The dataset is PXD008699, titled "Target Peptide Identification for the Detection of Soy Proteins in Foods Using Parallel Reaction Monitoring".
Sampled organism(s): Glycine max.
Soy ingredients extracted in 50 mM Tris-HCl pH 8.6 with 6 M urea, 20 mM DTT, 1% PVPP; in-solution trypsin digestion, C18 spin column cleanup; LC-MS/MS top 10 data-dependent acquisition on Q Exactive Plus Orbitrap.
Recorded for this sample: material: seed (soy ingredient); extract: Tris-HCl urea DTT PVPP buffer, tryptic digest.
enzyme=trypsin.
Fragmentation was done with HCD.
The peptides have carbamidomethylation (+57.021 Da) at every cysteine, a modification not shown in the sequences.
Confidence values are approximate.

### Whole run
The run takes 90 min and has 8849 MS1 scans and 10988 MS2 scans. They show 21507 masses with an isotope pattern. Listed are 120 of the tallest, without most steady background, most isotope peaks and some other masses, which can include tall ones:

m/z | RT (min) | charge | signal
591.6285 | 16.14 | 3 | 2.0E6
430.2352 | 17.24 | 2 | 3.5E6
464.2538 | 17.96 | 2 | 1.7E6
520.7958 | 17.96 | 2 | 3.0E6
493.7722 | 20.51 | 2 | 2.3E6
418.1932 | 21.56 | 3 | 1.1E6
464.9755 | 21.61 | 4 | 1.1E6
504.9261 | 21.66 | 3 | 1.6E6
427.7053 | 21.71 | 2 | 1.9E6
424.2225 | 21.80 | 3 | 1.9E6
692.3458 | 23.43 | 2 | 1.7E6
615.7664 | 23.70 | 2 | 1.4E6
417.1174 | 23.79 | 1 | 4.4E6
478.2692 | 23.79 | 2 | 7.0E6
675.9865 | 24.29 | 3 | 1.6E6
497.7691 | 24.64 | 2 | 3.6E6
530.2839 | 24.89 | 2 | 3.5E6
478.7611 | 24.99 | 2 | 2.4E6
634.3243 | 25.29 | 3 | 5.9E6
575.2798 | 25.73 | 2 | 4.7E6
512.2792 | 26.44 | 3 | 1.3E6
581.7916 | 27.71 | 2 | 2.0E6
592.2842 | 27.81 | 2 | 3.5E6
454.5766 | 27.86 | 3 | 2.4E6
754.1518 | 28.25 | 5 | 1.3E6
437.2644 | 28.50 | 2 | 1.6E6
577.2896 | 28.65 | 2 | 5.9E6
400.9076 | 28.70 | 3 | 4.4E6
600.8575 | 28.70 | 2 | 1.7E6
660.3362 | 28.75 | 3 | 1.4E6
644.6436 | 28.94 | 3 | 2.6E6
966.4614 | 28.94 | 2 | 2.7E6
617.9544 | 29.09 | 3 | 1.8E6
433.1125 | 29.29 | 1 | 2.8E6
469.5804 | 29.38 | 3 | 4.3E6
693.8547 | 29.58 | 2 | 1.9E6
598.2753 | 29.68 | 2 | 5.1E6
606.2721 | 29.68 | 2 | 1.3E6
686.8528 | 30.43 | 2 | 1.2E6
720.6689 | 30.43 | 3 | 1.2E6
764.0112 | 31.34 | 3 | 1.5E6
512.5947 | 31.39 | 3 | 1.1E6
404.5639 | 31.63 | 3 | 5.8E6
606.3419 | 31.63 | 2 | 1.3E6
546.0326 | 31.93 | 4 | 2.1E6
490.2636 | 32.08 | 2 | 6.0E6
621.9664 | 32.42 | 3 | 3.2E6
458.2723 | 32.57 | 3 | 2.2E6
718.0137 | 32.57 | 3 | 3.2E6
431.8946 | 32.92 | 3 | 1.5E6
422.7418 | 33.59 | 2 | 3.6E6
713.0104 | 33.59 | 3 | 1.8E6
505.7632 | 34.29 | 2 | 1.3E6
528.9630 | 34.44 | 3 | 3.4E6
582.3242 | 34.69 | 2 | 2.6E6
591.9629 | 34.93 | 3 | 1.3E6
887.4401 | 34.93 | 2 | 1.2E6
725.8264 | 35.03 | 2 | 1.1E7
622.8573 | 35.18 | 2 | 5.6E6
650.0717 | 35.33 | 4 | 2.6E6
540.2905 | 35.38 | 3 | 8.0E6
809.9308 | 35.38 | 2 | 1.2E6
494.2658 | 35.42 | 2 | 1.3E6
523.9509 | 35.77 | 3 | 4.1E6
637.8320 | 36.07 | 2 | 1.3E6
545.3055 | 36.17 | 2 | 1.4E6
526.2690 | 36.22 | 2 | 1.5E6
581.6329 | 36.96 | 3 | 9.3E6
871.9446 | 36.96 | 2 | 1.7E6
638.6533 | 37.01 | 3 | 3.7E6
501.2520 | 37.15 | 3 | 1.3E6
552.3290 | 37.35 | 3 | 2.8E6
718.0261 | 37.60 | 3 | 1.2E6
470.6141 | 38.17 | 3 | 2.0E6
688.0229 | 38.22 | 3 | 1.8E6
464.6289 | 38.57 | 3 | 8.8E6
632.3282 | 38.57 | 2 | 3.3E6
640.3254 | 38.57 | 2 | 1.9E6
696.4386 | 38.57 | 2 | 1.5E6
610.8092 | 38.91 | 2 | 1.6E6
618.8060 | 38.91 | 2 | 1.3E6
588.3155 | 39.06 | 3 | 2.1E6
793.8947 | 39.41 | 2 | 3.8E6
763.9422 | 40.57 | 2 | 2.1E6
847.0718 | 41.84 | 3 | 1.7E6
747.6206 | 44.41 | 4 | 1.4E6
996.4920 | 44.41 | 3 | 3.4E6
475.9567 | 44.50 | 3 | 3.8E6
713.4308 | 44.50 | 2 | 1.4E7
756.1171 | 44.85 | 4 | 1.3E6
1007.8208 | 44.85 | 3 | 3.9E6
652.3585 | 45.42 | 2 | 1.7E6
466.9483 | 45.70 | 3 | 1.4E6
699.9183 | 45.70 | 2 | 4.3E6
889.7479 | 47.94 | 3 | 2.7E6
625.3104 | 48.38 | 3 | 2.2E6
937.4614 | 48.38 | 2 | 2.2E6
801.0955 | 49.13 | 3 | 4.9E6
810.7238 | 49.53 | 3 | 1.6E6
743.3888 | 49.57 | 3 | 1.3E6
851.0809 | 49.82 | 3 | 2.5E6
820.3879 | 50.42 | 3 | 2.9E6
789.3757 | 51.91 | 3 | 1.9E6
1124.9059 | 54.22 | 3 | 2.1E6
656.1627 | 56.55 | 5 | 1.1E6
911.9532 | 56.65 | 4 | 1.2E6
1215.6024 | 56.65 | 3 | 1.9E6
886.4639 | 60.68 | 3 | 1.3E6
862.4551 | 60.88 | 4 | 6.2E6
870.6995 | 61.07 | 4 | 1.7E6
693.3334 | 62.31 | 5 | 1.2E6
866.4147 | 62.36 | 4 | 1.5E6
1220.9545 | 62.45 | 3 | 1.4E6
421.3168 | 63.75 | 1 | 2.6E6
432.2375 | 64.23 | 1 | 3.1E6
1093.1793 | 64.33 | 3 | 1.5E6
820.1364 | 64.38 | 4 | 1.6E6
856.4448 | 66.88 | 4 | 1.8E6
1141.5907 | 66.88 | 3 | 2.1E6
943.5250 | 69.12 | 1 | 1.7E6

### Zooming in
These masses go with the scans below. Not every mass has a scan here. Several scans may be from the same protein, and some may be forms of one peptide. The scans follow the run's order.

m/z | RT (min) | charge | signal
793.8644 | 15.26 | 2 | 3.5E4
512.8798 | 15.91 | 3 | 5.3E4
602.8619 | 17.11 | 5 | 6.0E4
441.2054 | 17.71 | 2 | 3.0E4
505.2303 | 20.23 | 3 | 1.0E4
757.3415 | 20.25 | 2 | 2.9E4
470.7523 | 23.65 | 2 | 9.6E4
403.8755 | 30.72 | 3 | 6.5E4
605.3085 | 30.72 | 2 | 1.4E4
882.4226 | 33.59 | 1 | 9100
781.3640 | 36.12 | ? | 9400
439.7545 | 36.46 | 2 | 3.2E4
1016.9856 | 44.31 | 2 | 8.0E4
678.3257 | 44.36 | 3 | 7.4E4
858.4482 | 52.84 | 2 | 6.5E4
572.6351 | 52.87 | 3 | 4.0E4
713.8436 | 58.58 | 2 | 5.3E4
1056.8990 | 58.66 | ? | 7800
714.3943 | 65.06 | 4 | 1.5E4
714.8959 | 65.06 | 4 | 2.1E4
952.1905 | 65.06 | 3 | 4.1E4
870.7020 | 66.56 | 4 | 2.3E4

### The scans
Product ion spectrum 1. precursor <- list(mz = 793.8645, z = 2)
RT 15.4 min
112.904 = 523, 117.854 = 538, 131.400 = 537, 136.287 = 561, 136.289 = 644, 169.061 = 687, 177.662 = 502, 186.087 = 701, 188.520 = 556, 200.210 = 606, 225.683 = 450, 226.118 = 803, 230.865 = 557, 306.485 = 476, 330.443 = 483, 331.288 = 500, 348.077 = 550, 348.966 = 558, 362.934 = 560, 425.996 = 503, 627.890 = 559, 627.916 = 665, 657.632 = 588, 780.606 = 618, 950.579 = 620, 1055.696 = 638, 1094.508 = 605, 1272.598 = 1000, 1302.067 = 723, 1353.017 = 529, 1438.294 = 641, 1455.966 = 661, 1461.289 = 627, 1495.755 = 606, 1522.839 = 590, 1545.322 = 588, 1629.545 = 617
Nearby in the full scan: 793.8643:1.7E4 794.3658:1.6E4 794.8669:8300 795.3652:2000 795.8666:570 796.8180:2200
Top candidate: none found

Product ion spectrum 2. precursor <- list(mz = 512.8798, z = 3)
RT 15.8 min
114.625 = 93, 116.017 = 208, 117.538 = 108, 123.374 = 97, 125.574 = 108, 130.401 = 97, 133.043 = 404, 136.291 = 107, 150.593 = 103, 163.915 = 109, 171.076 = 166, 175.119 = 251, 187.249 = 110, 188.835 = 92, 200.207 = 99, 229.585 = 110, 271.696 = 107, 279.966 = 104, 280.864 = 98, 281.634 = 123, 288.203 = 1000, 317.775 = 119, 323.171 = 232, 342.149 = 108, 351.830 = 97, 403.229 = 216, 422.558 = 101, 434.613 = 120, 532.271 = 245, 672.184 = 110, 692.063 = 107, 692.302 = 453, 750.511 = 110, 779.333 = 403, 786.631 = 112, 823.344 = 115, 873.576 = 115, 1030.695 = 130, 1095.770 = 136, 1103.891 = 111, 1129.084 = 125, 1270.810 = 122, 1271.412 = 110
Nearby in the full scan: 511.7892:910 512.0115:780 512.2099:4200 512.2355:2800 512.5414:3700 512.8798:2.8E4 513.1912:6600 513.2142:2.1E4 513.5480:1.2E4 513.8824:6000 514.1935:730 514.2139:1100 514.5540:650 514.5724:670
Top candidate: unassigned

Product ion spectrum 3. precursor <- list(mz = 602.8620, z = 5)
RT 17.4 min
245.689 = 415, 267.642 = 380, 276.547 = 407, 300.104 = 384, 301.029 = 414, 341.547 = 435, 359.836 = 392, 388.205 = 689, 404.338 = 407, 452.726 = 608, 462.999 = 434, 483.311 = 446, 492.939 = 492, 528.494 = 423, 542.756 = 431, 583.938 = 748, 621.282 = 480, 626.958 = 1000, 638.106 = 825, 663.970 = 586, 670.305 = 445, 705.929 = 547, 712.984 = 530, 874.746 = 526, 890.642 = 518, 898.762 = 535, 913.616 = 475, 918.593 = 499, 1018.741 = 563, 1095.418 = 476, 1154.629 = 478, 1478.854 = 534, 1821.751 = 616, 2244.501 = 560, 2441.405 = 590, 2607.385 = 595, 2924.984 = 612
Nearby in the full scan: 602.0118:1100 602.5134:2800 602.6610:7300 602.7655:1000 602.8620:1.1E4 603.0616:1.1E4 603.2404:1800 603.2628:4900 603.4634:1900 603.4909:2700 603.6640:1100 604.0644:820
Top candidate: no peptide assigned

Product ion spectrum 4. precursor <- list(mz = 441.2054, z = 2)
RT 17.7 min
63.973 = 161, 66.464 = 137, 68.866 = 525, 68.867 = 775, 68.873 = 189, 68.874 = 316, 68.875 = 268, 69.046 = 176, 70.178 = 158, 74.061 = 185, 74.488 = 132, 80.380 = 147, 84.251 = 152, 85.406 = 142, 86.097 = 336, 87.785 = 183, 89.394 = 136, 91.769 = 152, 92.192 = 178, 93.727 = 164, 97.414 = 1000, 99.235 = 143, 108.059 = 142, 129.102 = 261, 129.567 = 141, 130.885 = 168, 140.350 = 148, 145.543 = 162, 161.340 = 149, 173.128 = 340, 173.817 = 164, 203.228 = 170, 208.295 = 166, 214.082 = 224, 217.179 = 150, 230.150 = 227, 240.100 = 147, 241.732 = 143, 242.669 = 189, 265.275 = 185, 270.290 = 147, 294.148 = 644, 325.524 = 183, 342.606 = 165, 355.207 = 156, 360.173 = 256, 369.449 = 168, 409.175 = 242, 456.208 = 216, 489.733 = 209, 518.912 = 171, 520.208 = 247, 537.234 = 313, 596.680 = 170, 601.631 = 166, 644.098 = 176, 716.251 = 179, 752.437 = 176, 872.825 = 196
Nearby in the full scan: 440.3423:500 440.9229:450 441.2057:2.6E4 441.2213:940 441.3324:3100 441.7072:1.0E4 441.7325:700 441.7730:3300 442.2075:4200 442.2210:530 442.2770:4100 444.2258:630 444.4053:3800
Top candidate: GSSLQDM[Oxidation]K
P(correct): 0.65
Source protein: Uncharacterized protein (LOC100306653, C6T0B5), if the peptide is right
Ions assigned: 86.097 imm. L/I; 129.102 y1-H2O; 214.082 b3-H2O; 230.150 y2-CH4SO; 294.148 y2; 360.173 y6-H2O²⁺; 409.175 y3; 456.208 b5-NH3; 520.208 y4-NH3; 537.234 y4

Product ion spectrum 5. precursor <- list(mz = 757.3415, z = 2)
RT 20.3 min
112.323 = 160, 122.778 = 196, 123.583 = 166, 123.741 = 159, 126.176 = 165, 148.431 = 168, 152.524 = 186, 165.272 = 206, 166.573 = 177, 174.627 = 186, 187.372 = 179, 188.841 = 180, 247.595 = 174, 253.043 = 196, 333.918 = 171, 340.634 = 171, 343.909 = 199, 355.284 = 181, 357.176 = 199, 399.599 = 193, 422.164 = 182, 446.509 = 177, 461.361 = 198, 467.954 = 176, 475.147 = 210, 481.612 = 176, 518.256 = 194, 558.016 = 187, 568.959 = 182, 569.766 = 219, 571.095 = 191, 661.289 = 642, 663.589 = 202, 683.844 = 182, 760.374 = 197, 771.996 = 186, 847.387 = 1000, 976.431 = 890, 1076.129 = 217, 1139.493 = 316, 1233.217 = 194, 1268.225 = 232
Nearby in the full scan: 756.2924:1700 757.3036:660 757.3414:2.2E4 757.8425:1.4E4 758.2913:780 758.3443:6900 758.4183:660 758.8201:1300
Top candidate: TATTYESVEGGENR
P(correct): 0.90
Source protein: Seed maturation protein PM41 (PM41, Q9SWB2)
Ions assigned: 357.176 b4-H2O; 661.289 y6; 847.387 y8; 976.431 y9; 1139.493 y10

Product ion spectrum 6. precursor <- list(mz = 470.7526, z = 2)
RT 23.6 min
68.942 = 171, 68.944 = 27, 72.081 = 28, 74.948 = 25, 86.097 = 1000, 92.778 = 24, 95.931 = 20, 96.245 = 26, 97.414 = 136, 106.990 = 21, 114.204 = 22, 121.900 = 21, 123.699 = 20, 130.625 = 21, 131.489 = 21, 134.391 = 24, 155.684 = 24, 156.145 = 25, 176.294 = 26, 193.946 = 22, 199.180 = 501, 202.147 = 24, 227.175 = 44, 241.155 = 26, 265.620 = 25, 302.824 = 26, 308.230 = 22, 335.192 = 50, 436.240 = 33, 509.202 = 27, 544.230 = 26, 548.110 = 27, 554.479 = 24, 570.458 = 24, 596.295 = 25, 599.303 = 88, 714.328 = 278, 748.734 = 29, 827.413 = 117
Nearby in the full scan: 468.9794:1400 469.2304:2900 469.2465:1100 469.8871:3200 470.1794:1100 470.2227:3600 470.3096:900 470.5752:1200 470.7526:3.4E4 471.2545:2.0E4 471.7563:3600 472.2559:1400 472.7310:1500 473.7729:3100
Top candidate: LLDYTSTK
P(correct): 0.99
Source protein: Seed maturation protein PM34 (PM34, A0A0R4J681)
Ions assigned: 86.097 imm. L/I; 199.180 a2; 227.175 b2; 335.192 y3; 436.240 y4; 599.303 y5; 714.328 y6; 827.413 y7

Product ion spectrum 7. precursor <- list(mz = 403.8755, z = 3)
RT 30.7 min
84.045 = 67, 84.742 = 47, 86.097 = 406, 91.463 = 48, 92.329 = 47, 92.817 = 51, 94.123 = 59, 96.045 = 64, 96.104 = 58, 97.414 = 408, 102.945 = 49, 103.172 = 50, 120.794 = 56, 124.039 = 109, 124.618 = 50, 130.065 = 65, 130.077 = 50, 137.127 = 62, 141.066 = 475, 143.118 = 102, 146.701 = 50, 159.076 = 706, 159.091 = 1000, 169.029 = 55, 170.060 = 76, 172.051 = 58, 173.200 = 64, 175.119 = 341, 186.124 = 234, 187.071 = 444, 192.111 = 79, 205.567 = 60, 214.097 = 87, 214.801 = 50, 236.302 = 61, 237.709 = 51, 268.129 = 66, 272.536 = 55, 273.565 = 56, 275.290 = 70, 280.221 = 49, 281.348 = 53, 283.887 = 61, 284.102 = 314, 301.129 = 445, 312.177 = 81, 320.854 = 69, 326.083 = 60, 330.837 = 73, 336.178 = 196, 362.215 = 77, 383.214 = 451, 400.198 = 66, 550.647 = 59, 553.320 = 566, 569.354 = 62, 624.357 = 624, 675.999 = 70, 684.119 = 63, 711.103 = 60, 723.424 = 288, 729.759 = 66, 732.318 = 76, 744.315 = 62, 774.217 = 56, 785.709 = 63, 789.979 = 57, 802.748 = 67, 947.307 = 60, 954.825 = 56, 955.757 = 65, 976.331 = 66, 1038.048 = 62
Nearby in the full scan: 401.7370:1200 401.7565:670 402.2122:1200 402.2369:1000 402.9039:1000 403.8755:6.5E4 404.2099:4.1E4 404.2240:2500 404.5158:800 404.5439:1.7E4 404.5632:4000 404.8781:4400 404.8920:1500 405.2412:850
Top candidate: GEWNVAGIAHR
P(correct): 0.99
Source protein: Formate dehydrogenase, mitochondrial (LOC100794313, C6T9Z5)
Ions assigned: 84.045 imm. E-H2O; 86.097 imm. L/I; 159.076 a2; 159.091 imm. W; 175.119 y1; 187.071 b2; 192.111 y3²⁺; 301.129 WN internal; 312.177 y2; 362.215 y7²⁺; 383.214 y3; 400.198 WNV internal; 553.320 y5; 624.357 y6; 723.424 y7

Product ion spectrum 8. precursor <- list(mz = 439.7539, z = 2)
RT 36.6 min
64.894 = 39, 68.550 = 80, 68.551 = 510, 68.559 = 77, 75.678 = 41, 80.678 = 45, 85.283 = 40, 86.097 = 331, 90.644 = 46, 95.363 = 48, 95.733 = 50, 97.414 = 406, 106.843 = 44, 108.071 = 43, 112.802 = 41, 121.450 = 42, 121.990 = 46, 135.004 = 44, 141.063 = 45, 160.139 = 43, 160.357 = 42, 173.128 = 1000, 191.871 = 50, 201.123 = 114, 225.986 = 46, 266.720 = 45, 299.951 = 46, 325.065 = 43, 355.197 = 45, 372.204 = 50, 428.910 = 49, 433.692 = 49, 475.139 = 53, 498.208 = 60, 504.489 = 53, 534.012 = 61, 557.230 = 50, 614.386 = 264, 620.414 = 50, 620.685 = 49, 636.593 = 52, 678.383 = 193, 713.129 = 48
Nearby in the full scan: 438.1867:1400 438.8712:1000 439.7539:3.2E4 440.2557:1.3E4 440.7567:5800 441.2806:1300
Top candidate: none found

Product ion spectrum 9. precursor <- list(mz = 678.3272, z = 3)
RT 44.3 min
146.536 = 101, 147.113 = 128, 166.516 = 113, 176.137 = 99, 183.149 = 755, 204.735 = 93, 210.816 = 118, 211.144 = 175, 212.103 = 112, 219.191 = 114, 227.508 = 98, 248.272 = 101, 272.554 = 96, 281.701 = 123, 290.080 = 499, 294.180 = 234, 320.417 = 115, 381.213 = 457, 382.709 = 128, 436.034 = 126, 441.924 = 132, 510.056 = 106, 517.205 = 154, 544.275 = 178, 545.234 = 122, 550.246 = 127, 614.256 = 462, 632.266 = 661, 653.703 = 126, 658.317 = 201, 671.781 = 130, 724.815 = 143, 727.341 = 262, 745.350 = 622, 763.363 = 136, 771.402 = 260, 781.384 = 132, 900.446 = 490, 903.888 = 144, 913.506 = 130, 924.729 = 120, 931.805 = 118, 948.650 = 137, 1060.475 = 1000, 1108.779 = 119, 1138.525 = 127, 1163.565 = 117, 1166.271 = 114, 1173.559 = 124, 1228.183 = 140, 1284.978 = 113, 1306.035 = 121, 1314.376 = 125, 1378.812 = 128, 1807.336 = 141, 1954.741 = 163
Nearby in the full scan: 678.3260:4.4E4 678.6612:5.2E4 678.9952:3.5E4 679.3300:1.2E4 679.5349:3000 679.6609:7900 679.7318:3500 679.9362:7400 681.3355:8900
Top candidate: NPYSTSIPICEINYSFK
P(correct): 0.99
Source protein: Seed maturation protein PM22 (PM22, Q9XER5)
Ions assigned: 147.113 y1; 183.149 IP-CO internal; 211.144 IP internal; 212.103 b2; 290.080 CE internal; 294.180 y2; 381.213 y3; 517.205 CEIN internal; 544.275 y4; 545.234 b5-H2O; 632.266 b6-H2O; 658.317 y5; 727.341 PICEIN internal; 745.350 b7-H2O; 763.363 b7; 771.402 y6; 900.446 y7; 1060.475 y8; 1173.559 y9

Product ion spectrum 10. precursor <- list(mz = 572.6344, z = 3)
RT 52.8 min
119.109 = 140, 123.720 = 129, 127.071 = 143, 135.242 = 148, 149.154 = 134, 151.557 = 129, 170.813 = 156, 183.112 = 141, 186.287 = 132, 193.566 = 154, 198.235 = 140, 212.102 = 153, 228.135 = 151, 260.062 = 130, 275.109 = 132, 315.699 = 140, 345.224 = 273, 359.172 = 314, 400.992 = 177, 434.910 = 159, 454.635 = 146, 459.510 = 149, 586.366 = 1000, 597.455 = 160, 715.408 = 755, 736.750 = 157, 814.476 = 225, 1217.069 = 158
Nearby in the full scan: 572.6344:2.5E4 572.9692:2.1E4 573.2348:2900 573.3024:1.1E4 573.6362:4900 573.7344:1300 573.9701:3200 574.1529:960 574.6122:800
Top candidate: LNPNFVGCVEGALGIR
P(correct): 0.90
Source protein: Formate dehydrogenase, mitochondrial (LOC100794313, C6T9Z5)
Ions assigned: 212.102 NP internal; 228.135 b2; 345.224 y3; 359.172 PNF internal; 586.366 y6; 715.408 y7; 814.476 y8

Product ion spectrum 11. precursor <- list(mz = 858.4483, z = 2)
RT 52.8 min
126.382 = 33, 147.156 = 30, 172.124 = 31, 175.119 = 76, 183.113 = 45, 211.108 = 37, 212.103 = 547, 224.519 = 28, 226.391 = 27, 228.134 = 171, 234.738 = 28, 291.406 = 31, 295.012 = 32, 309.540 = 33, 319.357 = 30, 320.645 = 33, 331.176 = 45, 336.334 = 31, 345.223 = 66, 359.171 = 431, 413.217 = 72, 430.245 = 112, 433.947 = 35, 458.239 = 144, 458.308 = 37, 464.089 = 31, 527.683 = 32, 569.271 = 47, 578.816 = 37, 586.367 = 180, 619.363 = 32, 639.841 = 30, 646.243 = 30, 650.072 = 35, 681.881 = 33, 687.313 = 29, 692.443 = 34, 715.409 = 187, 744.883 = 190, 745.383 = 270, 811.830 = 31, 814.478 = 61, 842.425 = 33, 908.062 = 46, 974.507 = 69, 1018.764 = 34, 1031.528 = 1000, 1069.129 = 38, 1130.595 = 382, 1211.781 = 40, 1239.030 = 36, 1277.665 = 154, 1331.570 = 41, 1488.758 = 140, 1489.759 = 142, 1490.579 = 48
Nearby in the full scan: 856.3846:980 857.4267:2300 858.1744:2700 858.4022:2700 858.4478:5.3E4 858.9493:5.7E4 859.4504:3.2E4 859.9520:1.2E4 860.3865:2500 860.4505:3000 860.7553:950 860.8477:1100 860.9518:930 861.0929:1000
Same neutral mass as scan 10, in a different charge state and at about the same time. The peaks in common include that scan's b2, y3, y6, y7 and y8.
Top candidate: LNPNFVGCVEGALGIR
P(correct): 0.99
Source protein: Formate dehydrogenase, mitochondrial (LOC100794313, C6T9Z5)
Ions assigned: 175.119 y1; 211.108 b2-NH3; 212.103 NP internal; 228.134 b2; 345.223 y3; 359.171 PNF internal; 458.239 PNFV internal; 458.308 y4; 569.271 b5-NH3; 586.367 y6; 715.409 y7; 744.883 y14²⁺; 745.383 y14²⁺+i; 814.478 y8; 974.507 y9; 1031.528 y10; 1130.595 y11; 1277.665 y12; 1488.758 y14; 1489.759 y14+i

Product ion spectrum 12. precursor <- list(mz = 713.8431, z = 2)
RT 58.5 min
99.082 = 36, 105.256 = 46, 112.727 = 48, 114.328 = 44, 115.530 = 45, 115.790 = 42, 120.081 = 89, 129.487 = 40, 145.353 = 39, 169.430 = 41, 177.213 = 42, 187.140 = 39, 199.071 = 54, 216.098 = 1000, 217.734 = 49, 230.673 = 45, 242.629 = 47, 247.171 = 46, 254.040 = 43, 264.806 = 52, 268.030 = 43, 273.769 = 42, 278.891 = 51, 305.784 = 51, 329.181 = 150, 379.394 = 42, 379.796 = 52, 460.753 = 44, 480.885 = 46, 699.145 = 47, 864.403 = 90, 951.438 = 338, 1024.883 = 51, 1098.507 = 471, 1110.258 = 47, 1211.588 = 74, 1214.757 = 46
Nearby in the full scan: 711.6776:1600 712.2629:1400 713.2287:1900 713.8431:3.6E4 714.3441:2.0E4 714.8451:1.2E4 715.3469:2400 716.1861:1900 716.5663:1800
Top candidate: TNIFSYFFMTR
P(correct): 0.90
Source protein: a variant or close relative of Seed maturation protein PM34 (PM34, A0A0R4J681)
Ions assigned: 120.081 imm. F; 199.071 b2-NH3; 216.098 b2; 329.181 b3; 864.403 y6; 951.438 y7; 1098.507 y8; 1211.588 y9

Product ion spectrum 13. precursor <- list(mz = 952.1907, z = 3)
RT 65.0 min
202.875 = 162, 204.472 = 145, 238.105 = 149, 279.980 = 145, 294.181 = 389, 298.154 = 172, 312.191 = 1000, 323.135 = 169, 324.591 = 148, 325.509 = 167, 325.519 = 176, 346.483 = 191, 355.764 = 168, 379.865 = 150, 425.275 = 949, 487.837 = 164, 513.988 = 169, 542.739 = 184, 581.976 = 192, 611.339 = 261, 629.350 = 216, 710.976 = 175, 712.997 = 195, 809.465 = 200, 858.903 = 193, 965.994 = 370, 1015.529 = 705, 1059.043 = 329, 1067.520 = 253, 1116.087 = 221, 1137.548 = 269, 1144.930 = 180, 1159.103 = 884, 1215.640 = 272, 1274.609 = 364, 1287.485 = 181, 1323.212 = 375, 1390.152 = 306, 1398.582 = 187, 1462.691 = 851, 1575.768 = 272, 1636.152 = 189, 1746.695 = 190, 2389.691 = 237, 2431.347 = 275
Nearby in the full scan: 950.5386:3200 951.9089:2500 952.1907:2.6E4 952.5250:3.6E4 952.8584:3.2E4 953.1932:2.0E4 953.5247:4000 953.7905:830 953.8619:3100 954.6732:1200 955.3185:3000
Top candidate: LPTLISLSVIEILSTHASDEVYLGQR
P(correct): 0.90
Source protein: Seed linoleate 13S-lipoxygenase-1 (LOX1.1, P08170)
Ions assigned: 294.181 b3-H2O; 312.191 b3; 425.275 b4; 965.994 y17²⁺; 1015.529 y18²⁺; 1059.043 y19²⁺; 1137.548 y10; 1159.103 y21²⁺; 1215.640 y22²⁺; 1274.609 y11; 1462.691 y13; 1575.768 y14

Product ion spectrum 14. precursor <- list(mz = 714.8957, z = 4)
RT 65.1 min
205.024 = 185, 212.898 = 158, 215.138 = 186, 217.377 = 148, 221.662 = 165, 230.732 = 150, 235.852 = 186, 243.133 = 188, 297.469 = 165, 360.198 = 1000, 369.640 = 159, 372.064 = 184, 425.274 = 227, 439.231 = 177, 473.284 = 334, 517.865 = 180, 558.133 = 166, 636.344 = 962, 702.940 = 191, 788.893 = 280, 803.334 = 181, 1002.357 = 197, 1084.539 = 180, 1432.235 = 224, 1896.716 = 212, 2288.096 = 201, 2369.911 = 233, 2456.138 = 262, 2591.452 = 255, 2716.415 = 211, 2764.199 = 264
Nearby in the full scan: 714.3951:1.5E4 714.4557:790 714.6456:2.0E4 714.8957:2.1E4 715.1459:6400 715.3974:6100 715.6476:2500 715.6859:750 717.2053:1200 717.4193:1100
Top candidate: LPTLISLSVIEILSTHASDEVYLGQR at M+2
P(correct): 0.60
Source protein: Seed linoleate 13S-lipoxygenase-1 (LOX1.1, P08170), if the peptide is right
Ions assigned: 360.198 y3; 425.274 b4; 439.231 LSTH internal; 473.284 y4; 636.344 y5

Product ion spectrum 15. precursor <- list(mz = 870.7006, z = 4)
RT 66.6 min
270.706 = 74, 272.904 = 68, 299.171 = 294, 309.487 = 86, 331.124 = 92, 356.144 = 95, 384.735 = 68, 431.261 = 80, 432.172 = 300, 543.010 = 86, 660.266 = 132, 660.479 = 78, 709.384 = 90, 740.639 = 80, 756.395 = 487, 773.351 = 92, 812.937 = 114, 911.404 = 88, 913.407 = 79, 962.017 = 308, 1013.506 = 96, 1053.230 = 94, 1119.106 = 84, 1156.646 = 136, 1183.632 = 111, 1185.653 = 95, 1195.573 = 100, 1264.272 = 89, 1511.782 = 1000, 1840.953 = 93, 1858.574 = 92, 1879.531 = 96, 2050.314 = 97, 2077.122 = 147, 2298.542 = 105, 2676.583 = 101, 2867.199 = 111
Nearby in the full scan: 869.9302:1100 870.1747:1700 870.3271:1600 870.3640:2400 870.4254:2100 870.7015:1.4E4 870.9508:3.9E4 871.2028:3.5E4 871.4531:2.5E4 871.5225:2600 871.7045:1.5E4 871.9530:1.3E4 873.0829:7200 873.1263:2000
Top candidate: unknown

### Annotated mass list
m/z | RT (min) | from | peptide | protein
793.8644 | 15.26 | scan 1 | unassigned | -
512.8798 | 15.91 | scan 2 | unassigned | -
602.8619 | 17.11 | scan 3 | unassigned | -
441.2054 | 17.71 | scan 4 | GSSLQDM[Oxidation]K (uncertain) | Uncharacterized protein (C6T0B5), if the peptide is right
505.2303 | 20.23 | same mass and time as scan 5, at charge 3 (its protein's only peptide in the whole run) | TATTYESVEGGENR | PM41 (rests on one peptide)
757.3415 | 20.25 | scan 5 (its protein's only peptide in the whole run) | TATTYESVEGGENR | PM41 (rests on one peptide)
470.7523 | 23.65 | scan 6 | LLDYTSTK | PM34
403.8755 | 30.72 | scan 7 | GEWNVAGIAHR | Formate dehydrogenase, mitochondrial (C6T9Z5)
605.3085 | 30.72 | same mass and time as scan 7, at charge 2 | GEWNVAGIAHR | Formate dehydrogenase, mitochondrial (C6T9Z5)
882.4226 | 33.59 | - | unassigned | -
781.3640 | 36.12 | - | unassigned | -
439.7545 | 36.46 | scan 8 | unassigned | -
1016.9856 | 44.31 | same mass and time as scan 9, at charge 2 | NPYSTSIPICEINYSFK | PM22
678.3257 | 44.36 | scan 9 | NPYSTSIPICEINYSFK | PM22
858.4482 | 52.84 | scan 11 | LNPNFVGCVEGALGIR | Formate dehydrogenase, mitochondrial (C6T9Z5)
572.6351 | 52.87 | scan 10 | LNPNFVGCVEGALGIR | Formate dehydrogenase, mitochondrial (C6T9Z5)
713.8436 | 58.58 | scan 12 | TNIFSYFFMTR | a variant or close relative of PM34
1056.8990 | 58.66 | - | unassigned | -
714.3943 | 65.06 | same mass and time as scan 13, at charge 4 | LPTLISLSVIEILSTHASDEVYLGQR | LOX1.1
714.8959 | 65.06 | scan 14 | LPTLISLSVIEILSTHASDEVYLGQR at M+2 (uncertain) | LOX1.1, if the peptide is right
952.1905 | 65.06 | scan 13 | LPTLISLSVIEILSTHASDEVYLGQR | LOX1.1
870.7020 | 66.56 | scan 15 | unassigned | -

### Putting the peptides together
- Scans 6 and 12: 2 peptides of Seed maturation protein PM34 (PM34, A0A0R4J681) or of its close relatives.
- Scans 7, 10 and 11: 2 peptides of Formate dehydrogenase, mitochondrial (LOC100794313, C6T9Z5). These scans cover residues 55-70 and 185-195 of its 388 residues.